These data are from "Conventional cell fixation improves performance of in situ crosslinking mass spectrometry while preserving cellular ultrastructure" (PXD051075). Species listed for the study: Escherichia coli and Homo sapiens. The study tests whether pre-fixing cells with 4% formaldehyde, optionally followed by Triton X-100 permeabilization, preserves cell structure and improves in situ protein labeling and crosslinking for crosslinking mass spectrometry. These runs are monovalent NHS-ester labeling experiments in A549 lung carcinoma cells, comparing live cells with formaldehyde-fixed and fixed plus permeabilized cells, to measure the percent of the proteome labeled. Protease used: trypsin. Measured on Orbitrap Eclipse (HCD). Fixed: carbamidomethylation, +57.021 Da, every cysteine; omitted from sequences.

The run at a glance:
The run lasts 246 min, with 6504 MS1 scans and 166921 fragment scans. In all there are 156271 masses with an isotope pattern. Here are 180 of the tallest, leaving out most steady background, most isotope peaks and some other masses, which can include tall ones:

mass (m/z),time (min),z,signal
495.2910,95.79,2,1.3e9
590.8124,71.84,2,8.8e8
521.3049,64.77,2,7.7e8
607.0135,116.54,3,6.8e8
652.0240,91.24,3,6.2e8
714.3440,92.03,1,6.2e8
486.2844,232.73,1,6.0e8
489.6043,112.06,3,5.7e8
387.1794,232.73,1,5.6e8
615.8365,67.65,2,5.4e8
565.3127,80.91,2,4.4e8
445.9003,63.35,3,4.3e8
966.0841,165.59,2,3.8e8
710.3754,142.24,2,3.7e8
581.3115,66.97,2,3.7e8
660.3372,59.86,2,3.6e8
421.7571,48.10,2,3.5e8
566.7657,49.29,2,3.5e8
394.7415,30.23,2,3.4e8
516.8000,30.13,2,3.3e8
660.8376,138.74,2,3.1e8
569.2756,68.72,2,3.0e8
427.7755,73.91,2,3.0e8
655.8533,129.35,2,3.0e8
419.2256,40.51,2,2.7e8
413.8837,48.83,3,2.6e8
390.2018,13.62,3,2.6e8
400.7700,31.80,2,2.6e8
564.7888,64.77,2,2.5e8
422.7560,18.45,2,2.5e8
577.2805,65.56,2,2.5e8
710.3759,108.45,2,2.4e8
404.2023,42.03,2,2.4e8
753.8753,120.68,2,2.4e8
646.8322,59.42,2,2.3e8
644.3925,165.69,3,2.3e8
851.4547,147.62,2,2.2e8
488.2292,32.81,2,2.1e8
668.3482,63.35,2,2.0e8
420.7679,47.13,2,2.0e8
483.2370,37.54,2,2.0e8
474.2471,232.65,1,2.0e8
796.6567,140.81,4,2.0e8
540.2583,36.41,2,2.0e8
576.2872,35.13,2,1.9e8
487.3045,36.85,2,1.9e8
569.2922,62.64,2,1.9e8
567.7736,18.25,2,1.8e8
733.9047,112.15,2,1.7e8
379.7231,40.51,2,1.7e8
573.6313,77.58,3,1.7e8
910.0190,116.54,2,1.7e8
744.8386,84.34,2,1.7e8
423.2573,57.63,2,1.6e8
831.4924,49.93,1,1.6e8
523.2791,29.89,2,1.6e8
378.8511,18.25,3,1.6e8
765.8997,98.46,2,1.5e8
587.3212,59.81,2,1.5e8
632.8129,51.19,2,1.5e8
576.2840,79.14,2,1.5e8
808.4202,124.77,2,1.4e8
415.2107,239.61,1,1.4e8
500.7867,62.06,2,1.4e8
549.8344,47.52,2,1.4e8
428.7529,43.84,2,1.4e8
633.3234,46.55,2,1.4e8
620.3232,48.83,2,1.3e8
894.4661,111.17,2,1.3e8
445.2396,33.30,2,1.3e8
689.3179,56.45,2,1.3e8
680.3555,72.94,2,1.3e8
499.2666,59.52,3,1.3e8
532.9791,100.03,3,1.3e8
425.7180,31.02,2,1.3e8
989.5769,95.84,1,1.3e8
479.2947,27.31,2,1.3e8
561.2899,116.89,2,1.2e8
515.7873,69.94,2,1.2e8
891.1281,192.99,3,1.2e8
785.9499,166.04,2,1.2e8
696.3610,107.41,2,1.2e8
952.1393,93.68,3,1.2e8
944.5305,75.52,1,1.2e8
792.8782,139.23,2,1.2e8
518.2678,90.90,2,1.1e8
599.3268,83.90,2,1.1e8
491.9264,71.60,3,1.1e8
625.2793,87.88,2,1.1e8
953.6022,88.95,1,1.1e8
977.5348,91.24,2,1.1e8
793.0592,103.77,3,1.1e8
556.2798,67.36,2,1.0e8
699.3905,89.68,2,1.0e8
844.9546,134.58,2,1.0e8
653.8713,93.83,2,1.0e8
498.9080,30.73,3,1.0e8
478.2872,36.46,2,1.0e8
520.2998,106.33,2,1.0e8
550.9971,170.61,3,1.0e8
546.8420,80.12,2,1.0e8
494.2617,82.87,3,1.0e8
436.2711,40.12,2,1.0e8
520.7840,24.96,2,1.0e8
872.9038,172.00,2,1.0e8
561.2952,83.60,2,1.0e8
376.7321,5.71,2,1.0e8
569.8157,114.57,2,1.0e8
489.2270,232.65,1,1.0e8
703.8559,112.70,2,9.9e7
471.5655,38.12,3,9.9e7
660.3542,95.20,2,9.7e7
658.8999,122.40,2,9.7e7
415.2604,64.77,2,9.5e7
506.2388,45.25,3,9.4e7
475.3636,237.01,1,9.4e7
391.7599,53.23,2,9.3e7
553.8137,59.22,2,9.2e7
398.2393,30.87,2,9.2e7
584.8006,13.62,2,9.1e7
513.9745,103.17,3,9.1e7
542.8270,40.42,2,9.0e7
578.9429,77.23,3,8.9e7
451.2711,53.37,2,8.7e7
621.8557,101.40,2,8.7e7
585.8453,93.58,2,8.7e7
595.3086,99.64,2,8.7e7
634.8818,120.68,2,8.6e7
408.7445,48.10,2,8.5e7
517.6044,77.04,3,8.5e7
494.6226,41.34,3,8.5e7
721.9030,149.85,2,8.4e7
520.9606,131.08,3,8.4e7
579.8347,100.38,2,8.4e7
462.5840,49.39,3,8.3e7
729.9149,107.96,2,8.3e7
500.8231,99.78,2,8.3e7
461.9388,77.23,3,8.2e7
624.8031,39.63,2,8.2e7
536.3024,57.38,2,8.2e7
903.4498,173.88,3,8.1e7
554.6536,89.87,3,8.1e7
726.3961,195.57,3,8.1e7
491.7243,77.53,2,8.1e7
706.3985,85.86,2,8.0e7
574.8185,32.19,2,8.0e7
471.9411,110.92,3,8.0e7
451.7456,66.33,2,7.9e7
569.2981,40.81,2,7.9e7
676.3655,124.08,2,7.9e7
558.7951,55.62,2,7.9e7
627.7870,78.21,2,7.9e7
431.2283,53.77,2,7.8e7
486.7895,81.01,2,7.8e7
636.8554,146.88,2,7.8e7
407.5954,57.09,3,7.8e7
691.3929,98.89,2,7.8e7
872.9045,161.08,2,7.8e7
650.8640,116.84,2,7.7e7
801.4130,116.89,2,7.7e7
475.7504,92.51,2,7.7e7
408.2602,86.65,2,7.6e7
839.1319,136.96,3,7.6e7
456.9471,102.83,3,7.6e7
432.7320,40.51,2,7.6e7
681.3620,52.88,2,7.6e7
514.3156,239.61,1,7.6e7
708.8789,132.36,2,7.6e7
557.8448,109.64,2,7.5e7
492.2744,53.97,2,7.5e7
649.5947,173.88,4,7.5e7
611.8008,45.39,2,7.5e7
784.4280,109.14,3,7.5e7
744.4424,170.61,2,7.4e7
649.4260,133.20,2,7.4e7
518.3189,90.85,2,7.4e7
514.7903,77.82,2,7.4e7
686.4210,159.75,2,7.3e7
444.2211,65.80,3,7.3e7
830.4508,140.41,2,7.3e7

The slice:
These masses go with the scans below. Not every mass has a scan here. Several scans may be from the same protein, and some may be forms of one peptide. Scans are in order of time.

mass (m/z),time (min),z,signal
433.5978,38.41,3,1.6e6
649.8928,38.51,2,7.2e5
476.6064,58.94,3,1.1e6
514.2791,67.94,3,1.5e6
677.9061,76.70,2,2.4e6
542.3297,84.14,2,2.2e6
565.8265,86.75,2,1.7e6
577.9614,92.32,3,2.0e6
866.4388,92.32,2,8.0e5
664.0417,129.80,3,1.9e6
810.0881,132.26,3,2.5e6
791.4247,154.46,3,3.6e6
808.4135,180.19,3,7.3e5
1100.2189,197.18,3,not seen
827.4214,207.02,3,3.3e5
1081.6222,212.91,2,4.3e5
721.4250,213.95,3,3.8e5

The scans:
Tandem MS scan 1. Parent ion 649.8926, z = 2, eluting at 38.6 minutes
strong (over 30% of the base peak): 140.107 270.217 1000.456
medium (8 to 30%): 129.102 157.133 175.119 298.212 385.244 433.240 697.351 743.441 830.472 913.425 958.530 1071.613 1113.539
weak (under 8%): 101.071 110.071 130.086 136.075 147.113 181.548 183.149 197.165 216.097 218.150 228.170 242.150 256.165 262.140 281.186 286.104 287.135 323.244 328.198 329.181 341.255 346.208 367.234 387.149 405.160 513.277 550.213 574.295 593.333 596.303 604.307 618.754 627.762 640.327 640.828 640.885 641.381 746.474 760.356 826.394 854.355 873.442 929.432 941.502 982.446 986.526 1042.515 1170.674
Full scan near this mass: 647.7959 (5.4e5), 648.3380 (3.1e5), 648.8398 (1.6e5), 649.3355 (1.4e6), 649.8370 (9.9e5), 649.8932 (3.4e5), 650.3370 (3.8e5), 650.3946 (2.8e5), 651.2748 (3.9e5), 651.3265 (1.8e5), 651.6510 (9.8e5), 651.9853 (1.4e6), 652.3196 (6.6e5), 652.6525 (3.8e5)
Ion assignments:
  175.119 y1
  743.441 y7
  830.472 y8
  958.530 y9
  1071.613 y10
  1170.674 y11
  228.170 b2
  341.255 b3
  941.502 y9-NH3
  323.244 b3-H2O
  640.885 precursor-H2O++
  641.381 precursor-NH3++
  101.071 imm(Q)
Candidate: KVLQSPATTVVR
Conf.: probable
Source protein: Polyribonucleotide nucleotidyltransferase 1, mitochondrial (PNPT1, Q8TCS8)

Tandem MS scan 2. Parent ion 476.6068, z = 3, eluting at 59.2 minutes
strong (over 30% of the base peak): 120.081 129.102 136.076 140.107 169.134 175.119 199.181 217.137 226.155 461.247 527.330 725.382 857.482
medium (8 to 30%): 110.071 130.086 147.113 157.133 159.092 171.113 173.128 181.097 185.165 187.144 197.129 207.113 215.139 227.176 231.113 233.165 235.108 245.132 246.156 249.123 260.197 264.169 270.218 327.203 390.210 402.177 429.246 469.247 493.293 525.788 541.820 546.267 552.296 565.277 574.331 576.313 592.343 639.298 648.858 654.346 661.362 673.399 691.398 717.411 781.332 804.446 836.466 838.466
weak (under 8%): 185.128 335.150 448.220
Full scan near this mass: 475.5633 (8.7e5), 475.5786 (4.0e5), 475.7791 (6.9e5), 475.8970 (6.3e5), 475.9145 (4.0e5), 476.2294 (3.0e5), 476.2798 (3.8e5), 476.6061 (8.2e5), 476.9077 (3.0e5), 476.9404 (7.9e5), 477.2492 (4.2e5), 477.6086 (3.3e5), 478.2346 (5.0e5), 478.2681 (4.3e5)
Ion assignments:
  175.119 y1
  390.210 y3
  461.247 y4
  574.331 y5
  661.362 y6
  857.482 y8
  429.246 y8++
  493.293 y9++
  541.820 y10++
  592.343 y11++
  245.132 b2
  648.858 y12-H2O++
  836.466 b8-H2O
  217.137 a2
  327.203 internal TPK
Candidate: LMTPKPVSIATNR
Conf.: secure
Source protein: Nuclear pore complex protein Nup153 (NUP153, P49790)

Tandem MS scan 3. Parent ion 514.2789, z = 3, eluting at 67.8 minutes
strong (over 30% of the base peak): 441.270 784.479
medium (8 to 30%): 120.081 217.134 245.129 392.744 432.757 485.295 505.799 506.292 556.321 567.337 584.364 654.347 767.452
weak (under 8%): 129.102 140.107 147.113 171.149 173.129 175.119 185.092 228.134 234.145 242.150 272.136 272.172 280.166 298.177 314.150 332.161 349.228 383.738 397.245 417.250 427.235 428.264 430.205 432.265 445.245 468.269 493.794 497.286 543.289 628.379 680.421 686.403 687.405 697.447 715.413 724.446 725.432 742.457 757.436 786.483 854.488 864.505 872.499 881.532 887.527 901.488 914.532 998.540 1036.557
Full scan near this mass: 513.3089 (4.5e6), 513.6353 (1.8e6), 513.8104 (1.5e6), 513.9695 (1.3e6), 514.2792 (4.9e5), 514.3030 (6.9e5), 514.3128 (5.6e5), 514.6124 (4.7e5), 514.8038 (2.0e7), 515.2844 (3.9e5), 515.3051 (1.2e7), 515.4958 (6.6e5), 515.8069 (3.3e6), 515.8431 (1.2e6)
Ion assignments:
  147.113 y1
  234.145 y2
  715.413 y6
  901.488 y7
  998.540 y8
  556.321 y9++
  272.136 b2
  430.205 b4
  543.289 b5
  654.347 b11++
  129.102 y1-H2O
Candidate: RN[Deamidated]GTLPWLRPDSK
Conf.: probable
Source protein: S-adenosylmethionine synthase isoform type-2 (MAT2A, P31153)

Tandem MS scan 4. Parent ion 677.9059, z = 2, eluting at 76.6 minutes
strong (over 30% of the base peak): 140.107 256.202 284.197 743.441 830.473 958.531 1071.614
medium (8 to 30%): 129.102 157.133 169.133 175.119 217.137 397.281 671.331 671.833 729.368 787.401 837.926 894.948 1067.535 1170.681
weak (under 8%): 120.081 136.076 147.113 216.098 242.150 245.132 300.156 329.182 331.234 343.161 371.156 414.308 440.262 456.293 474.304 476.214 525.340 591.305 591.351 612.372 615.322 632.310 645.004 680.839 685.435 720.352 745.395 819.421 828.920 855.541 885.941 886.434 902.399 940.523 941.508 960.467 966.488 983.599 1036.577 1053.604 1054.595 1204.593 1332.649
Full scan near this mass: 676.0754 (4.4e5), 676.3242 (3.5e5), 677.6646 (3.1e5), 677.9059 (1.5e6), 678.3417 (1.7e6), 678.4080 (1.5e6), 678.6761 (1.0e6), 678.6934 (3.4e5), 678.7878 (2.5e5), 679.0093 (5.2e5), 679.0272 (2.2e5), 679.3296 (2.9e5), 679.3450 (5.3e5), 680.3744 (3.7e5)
Compared with scan 1, the neutral mass is about 56.03 Da heavier. The peaks in common include scan 1's y1, y7, y8, y9, y10 and y11. Moved by the same mass: that scan's b2 to 284.197, b3 to 397.281.
Ion assignments:
  175.119 y1
  474.304 y4
  743.441 y7
  830.473 y8
  958.531 y9
  1071.614 y10
  1170.681 y11
  284.197 b2
  397.281 b3
  525.340 b4
  612.372 b5
  456.293 y4-H2O
  940.523 y9-H2O
  941.508 y9-NH3
  1053.604 y10-H2O
  1054.595 y10-NH3
  157.133 a1
  256.202 a2
  216.098 internal QS
  242.150 internal LQ
  329.182 internal LQS
Candidate: K[Propionyl]VLQSPATTVVR
Conf.: probable
Source protein: Polyribonucleotide nucleotidyltransferase 1, mitochondrial (PNPT1, Q8TCS8)

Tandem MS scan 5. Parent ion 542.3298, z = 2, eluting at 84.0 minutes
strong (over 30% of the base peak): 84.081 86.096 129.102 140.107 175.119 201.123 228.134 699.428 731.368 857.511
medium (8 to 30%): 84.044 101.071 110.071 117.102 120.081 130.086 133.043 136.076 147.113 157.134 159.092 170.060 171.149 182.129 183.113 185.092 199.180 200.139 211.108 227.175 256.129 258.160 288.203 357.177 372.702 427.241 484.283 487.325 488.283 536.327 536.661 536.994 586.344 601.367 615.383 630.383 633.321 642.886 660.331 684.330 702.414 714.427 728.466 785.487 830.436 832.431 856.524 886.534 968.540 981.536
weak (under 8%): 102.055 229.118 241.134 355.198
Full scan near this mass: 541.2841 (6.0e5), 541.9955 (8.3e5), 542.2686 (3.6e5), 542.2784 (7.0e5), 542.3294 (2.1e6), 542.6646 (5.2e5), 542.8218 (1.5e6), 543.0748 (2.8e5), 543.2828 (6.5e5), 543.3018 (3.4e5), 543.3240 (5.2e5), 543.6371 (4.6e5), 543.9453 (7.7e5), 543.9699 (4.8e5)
Ion assignments:
  175.119 y1
  288.203 y2
  488.283 y4
  601.367 y5
  785.487 y6
  856.524 y7
  228.134 b2
  211.108 b2-NH3
  200.139 a2
  84.044 imm(E-H2O)
  86.096 imm(L/I)
  102.055 imm(E)
Candidate: LNAK[Propionyl]LAELR
Conf.: probable
Source protein: S-adenosylmethionine synthase isoform type-2 (MAT2A, P31153)

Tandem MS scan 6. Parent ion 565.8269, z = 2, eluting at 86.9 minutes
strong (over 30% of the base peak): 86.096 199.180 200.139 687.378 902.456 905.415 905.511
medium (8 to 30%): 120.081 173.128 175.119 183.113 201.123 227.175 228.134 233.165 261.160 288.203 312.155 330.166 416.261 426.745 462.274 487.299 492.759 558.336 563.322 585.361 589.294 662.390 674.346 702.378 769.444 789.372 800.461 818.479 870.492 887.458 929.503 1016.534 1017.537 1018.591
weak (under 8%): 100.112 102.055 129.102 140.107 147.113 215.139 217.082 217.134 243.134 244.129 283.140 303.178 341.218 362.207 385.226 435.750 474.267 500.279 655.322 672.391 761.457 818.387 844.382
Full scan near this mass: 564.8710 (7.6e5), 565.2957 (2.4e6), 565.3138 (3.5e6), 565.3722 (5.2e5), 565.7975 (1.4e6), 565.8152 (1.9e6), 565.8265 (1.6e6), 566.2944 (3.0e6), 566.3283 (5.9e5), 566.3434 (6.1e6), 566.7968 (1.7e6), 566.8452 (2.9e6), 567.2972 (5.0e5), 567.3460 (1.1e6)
Ion assignments:
  147.113 y1
  585.361 y5
  672.391 y6
  769.444 y7
  385.226 y7++
  870.492 y8
  435.750 y8++
  261.160 b2
  362.207 b3
  129.102 y1-H2O
  426.745 y8-H2O++
  500.279 y9-H2O++
  233.165 a2
  86.096 imm(L/I)
  102.055 imm(E)
  120.081 imm(F)
Candidate: LFTPSPEIVK
Conf.: secure
Source protein: Polyribonucleotide nucleotidyltransferase 1, mitochondrial (PNPT1, Q8TCS8)
Probable co-eluting peptide: LSELEAALQR, charge 2, m/z 565.31; its peaks: y1 175.119, b2 201.123, y2 303.178, b3 330.166, y3 416.261, y4 487.299, y5 558.336, y6 687.378, y7 800.461, y8 929.503, y9 1016.534

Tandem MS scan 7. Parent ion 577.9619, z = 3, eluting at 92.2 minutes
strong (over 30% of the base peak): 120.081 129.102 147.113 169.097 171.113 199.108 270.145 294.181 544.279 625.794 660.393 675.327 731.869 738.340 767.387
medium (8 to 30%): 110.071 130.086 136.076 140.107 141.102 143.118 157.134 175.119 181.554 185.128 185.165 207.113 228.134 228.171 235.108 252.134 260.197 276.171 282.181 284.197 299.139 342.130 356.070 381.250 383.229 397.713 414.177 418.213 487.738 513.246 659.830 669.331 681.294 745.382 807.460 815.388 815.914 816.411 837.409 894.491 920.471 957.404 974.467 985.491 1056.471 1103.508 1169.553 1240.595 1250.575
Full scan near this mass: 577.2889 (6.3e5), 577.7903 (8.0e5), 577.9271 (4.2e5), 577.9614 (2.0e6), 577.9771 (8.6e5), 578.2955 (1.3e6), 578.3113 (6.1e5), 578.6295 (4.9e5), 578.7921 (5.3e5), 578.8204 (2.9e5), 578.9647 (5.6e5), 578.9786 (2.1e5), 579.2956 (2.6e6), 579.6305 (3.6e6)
Ion assignments:
  147.113 y1
  294.181 y2
  738.340 y6
  837.409 y7
  974.467 y8
  487.738 y8++
  1103.508 y9
  1250.575 y10
  625.794 y10++
  675.327 y11++
  731.869 y12++
  767.387 y13++
  815.914 y14++
  544.279 y14+++
  199.108 b2
  270.145 b3
  383.229 b4
  129.102 y1-H2O
  130.086 y1-NH3
  276.171 y2-H2O
  252.134 b3-H2O
  171.113 a2
  141.102 internal PA-CO
  157.134 internal AL-CO
  169.097 internal PA
  185.128 internal AL
  282.181 internal PAL
  284.197 internal ALV
  381.250 internal PALV
  414.177 internal FEH
  513.246 internal VFEH
  110.071 imm(H)
  120.081 imm(F)
  816.411 y14++ iso1
Candidate: TPALVFEHVNNTDFK
Conf.: secure
Source protein: Casein kinase II subunit alpha (CSNK2A1, P68400) (or a close relative)

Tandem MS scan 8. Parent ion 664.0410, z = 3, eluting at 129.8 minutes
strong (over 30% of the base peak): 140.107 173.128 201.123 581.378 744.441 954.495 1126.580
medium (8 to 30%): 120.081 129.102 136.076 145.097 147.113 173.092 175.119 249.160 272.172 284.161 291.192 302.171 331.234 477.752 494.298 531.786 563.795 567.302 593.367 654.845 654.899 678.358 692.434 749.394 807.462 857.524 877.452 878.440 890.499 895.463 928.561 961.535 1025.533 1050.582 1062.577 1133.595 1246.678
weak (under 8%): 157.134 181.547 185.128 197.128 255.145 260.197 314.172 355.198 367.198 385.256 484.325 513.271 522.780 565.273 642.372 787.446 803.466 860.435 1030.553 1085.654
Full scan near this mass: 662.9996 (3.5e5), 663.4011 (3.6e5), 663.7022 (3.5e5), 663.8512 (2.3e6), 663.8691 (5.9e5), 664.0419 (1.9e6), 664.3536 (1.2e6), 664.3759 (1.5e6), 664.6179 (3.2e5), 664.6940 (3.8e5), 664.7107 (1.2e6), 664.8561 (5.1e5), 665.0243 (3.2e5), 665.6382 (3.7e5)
Ion assignments:
  175.119 y1
  272.172 y2
  385.256 y3
  484.325 y4
  581.378 y5
  291.192 y5++
  744.441 y6
  857.524 y7
  928.561 y8
  565.273 b6
  678.358 b7
  749.394 b8
  878.440 b9
  531.786 b10++
  1133.595 b11
  567.302 b11++
  1246.678 b12
  255.145 y2-NH3
  522.780 b10-H2O++
  314.172 internal LAE
  136.076 imm(Y)
Candidate: ELGHGALAEK[Propionyl]ALYPVIPR
Conf.: probable
Source protein: Polyribonucleotide nucleotidyltransferase 1, mitochondrial (PNPT1, Q8TCS8)

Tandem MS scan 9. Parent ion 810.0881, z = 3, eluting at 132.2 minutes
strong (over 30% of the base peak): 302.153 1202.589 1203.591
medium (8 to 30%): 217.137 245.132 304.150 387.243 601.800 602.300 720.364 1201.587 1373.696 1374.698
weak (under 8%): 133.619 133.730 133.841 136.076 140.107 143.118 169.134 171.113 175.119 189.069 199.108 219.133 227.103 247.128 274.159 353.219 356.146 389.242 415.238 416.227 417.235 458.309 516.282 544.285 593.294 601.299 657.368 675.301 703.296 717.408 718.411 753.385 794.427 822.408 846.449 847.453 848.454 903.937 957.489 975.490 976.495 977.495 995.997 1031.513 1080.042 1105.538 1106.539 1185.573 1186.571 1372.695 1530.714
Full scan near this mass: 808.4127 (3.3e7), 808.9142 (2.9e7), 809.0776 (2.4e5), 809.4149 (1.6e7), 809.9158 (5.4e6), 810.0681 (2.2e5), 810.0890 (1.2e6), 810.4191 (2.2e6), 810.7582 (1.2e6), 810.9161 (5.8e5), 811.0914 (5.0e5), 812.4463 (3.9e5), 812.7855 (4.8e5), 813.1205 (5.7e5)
Ion assignments:
  175.119 y1
  416.227 y4
  544.285 y5
  657.368 y6
  794.427 y7
  957.489 y8
  1530.714 y13
  822.408 y14++
  903.937 y15++
  995.997 y16++
  1031.513 y17++
  1080.042 y18++
  720.364 y18+++
  753.385 y19+++
  171.113 b2
  143.118 a2
  136.076 imm(Y)
Candidate: AVVPAK[Propionyl]YLDEDTIYHLQPSGR
Conf.: uncertain
Source protein: S-adenosylmethionine synthase isoform type-2 (MAT2A, P31153), if the peptide is right

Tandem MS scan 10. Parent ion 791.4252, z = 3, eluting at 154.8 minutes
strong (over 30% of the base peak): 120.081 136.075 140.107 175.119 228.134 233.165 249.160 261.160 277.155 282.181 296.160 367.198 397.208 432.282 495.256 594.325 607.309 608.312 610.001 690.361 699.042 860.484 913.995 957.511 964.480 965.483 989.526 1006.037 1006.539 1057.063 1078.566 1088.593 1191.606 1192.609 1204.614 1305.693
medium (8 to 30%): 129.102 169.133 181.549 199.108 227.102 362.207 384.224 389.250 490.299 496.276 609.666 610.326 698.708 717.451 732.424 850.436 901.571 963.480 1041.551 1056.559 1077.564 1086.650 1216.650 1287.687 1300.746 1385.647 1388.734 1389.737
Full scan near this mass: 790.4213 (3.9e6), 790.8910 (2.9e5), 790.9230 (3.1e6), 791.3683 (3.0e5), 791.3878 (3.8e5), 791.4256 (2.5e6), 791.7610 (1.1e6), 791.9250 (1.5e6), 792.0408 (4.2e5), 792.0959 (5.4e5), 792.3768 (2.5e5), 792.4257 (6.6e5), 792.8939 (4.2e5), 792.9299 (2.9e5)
Ion assignments:
  175.119 y1
  1041.551 y8
  1204.614 y9
  1388.734 y10
  913.995 y14++
  957.511 y15++
  1006.037 y16++
  1056.559 y17++
  261.160 b2
  362.207 b3
  233.165 a2
  120.081 imm(F)
  136.075 imm(Y)
  1006.539 y16++ iso1
  1057.063 y17++ iso1
  1389.737 y10 iso1
Candidate: LFTPSPEIVK[Propionyl]YTHK[Propionyl]LAMER
Conf.: uncertain
Source protein: Polyribonucleotide nucleotidyltransferase 1, mitochondrial (PNPT1, Q8TCS8), if the peptide is right

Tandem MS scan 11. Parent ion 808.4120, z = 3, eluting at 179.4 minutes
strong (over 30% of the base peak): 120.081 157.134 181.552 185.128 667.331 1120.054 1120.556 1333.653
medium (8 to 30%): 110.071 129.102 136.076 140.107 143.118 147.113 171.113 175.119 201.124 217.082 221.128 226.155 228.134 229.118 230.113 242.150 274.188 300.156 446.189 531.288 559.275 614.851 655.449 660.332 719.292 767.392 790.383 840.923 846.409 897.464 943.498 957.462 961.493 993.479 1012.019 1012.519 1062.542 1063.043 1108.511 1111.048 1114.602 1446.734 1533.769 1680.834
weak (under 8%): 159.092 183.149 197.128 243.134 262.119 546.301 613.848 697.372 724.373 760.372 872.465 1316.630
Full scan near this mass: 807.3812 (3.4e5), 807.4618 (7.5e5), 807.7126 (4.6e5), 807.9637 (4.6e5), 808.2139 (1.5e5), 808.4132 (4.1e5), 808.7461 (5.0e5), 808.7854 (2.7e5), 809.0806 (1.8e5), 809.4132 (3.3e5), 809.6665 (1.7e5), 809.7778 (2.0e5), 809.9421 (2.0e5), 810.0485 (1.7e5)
Ion assignments:
  175.119 y1
  274.188 y2
  531.288 y4
  660.332 y5
  846.409 y6
  993.479 y7
  1108.511 y8
  1333.653 y10
  667.331 y10++
  1446.734 y11
  1533.769 y12
  767.392 y12++
  1680.834 y13
  840.923 y13++
  897.464 y14++
  961.493 y15++
  1012.019 y16++
  1062.542 y17++
  1120.054 y18++
  185.128 b2
  300.156 b3
  1316.630 y10-NH3
  1111.048 y18-H2O++
  157.134 a2
  201.124 internal SL
  217.082 internal DT
  226.155 internal PK
  229.118 internal ID
  230.113 internal TQ
  242.150 internal QL
  446.189 internal DTTQ
  120.081 imm(F)
  159.092 imm(W)
  1012.519 y16++ iso1
  1063.043 y17++ iso1
  1120.556 y18++ iso1
Candidate: AIDTTQLFSLPKDFWEQEVR
Conf.: secure
Source protein: Phosphoenolpyruvate carboxykinase [GTP], mitochondrial (PCK2, Q16822)

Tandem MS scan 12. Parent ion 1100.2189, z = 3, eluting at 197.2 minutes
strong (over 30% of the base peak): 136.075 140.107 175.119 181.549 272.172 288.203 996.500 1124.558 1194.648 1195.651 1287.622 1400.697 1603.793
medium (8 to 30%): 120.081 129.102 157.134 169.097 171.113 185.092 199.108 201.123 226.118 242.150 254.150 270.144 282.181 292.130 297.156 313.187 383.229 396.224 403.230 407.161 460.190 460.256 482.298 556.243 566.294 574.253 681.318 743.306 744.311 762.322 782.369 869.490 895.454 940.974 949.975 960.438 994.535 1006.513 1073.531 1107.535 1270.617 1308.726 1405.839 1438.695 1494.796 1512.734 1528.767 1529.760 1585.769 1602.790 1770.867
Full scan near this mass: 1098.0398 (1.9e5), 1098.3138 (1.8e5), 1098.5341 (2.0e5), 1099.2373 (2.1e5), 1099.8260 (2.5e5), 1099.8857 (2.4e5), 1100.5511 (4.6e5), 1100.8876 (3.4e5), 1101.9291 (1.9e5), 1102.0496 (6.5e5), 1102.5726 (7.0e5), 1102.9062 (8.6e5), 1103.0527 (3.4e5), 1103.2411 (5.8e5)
Ion assignments:
  175.119 y1
  288.203 y2
  403.230 y3
  566.294 y4
  681.318 y5
  782.369 y6
  996.500 y8
  1124.558 y9
  1287.622 y10
  1400.697 y11
  1528.767 y12
  1270.617 y20++
  199.108 b2
  270.144 b3
  383.229 b4
  482.298 b5
  994.535 b9
  1438.695 b13
  1585.769 b14
  1107.535 y9-NH3
  171.113 a2
  242.150 a3
  169.097 internal PA
  282.181 internal PAL
  292.130 internal YQ
  313.187 internal K[Propionyl]Q
  460.256 internal FK[Propionyl]Q
  120.081 imm(F)
  136.075 imm(Y)
  1529.760 y12 iso1
Candidate: TPALVFEHVNNTDFK[Propionyl]QLYQTLTDYDIR as its M+1 isotope
Conf.: probable
Source protein: Casein kinase II subunit alpha (CSNK2A1, P68400) (or a close relative)

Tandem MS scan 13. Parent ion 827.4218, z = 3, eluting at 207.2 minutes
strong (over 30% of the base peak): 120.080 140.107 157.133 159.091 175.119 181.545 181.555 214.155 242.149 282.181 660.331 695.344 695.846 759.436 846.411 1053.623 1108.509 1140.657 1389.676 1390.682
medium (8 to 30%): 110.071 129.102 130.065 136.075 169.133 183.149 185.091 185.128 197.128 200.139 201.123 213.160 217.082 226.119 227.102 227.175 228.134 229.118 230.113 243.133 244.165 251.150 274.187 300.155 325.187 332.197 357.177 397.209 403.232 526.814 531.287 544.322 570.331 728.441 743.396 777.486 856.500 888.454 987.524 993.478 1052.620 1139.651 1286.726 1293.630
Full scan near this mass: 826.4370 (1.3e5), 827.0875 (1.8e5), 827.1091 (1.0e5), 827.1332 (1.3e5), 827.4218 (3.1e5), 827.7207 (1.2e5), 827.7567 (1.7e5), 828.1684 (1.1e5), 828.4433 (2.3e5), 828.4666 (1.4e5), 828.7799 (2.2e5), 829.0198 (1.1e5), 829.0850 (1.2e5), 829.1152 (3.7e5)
Ion assignments:
  175.119 y1
  274.187 y2
  403.232 y3
  531.287 y4
  660.331 y5
  846.411 y6
  993.478 y7
  1108.509 y8
  1389.676 y10
  695.344 y10++
  185.128 b2
  300.155 b3
  743.396 b7
  157.133 a2
  357.177 internal QEV
  397.209 internal PK[Propionyl]D
  120.080 imm(F)
  159.091 imm(W)
  695.846 y10++ iso1
  1390.682 y10 iso1
Candidate: AIDTTQLFSLPK[Propionyl]DFWEQEVR as its M+1 isotope
Conf.: probable
Source protein: Phosphoenolpyruvate carboxykinase [GTP], mitochondrial (PCK2, Q16822)

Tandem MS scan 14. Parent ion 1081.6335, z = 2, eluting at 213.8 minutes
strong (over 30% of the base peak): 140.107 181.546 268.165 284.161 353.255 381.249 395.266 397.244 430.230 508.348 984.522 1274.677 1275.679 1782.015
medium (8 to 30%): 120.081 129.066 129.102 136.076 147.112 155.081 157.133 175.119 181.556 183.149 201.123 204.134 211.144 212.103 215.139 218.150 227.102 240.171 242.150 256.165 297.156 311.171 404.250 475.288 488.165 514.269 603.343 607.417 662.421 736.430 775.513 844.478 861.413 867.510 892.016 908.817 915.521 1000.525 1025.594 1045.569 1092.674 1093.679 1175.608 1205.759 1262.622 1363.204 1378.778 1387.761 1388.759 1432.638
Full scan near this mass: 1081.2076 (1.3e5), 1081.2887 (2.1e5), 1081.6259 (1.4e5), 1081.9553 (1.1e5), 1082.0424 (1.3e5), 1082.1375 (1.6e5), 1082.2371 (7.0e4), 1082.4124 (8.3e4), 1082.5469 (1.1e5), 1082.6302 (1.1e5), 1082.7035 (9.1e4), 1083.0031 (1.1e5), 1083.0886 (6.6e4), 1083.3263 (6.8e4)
Ion assignments:
  147.112 y1
  218.150 y2
  404.250 y4
  475.288 y5
  603.343 y6
  915.521 y9
  1175.608 y11
  1274.677 y12
  1387.761 y13
  1782.015 y16
  211.144 b2
  268.165 b3
  381.249 b4
  775.513 b7
  129.102 y1-H2O
  201.123 y2-NH3
  514.269 y10-NH3++
  183.149 a2
  240.171 a3
  353.255 a4
  395.266 internal PIK[Propionyl]
  508.348 internal IPIK[Propionyl]
  607.417 internal PIK[Propionyl]IV
  662.421 internal PGIPIK[Propionyl]
  1275.679 y12 iso1
  1388.759 y13 iso1
Candidate: LPGIPIK[Propionyl]IVMEAIQQASVAK
Conf.: probable
Source protein: Polyribonucleotide nucleotidyltransferase 1, mitochondrial (PNPT1, Q8TCS8)

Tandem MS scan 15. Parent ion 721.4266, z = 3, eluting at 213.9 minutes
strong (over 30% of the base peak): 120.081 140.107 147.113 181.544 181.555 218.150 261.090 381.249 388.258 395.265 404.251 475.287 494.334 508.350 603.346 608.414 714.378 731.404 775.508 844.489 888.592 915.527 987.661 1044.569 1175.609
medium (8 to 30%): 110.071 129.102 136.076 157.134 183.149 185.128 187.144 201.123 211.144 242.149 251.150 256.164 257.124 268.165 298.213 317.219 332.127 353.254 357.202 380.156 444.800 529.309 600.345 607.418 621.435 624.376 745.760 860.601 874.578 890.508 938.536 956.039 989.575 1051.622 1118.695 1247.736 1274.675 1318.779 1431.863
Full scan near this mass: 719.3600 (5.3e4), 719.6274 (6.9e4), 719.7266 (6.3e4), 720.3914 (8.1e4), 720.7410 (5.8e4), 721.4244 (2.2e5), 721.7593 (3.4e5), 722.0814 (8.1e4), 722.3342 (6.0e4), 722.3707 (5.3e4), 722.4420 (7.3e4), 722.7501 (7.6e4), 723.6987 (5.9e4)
The same neutral mass as scan 14, at another charge and at about the same time. Shared peaks include that scan's y1, y2, y4, y5, y6, y9, y11 and y12.
Ion assignments:
  147.113 y1
  218.150 y2
  317.219 y3
  404.251 y4
  475.287 y5
  603.346 y6
  731.404 y7
  844.489 y8
  915.527 y9
  1044.569 y10
  1175.609 y11
  1274.675 y12
  211.144 b2
  268.165 b3
  381.249 b4
  775.508 b7
  388.258 b7++
  888.592 b8
  444.800 b8++
  987.661 b9
  494.334 b9++
  1118.695 b10
  1247.736 b11
  624.376 b11++
  1318.779 b12
  1431.863 b13
  129.102 y1-H2O
  201.123 y2-NH3
  714.378 y7-NH3
  357.202 y7-H2O++
  183.149 a2
  353.254 a4
  860.601 a8
  157.134 internal AI-CO
  185.128 internal AI
  242.149 internal IQ
  257.124 internal QQ
  261.090 internal ME
  298.213 internal IK[Propionyl]
  332.127 internal MEA
  395.265 internal PIK[Propionyl]
  508.350 internal IPIK[Propionyl]
  607.418 internal PIK[Propionyl]IV
Candidate: LPGIPIK[Propionyl]IVMEAIQQASVAK
Conf.: probable
Source protein: Polyribonucleotide nucleotidyltransferase 1, mitochondrial (PNPT1, Q8TCS8)

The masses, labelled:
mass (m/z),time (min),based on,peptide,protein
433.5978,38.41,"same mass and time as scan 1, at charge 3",KVLQSPATTVVR,PNPT1
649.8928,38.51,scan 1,KVLQSPATTVVR,PNPT1
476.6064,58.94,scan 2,LMTPKPVSIATNR,NUP153
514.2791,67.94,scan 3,RN[Deamidated]GTLPWLRPDSK,MAT2A
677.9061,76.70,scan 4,K[Propionyl]VLQSPATTVVR,PNPT1
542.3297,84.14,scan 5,LNAK[Propionyl]LAELR,MAT2A
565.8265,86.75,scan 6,LFTPSPEIVK,PNPT1
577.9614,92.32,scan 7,TPALVFEHVNNTDFK,CSNK2A1 (or a close relative)
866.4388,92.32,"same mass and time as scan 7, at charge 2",TPALVFEHVNNTDFK,CSNK2A1 (or a close relative)
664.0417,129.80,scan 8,ELGHGALAEK[Propionyl]ALYPVIPR,PNPT1
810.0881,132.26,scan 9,AVVPAK[Propionyl]YLDEDTIYHLQPSGR (only a guess),"MAT2A, if the peptide is right"
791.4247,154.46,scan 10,LFTPSPEIVK[Propionyl]YTHK[Propionyl]LAMER (only a guess),"PNPT1, if the peptide is right"
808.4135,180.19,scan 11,AIDTTQLFSLPKDFWEQEVR,PCK2
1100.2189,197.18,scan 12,TPALVFEHVNNTDFK[Propionyl]QLYQTLTDYDIR as its M+1 isotope,CSNK2A1 (or a close relative)
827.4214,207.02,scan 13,AIDTTQLFSLPK[Propionyl]DFWEQEVR as its M+1 isotope,PCK2
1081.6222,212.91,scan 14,LPGIPIK[Propionyl]IVMEAIQQASVAK,PNPT1
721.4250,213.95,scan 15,LPGIPIK[Propionyl]IVMEAIQQASVAK,PNPT1

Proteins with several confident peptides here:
- Scans 1, 4, 6, 8, 14 and 15: 4 peptides of Polyribonucleotide nucleotidyltransferase 1, mitochondrial (PNPT1, Q8TCS8). These scans cover residues 276-285, 447-464, 563-582 and 750-761 of its 783 residues. Scan 10 may belong here too.
- Scans 3 and 5: 2 peptides of S-adenosylmethionine synthase isoform type-2 (MAT2A, P31153). These scans cover residues 160-181 of its 395 residues. Scan 9 may belong here too.
- Scans 7 and 12: 2 peptides of Casein kinase II subunit alpha (CSNK2A1, P68400). These scans cover residues 108-134 of its 391 residues. Each could also come from a close relative.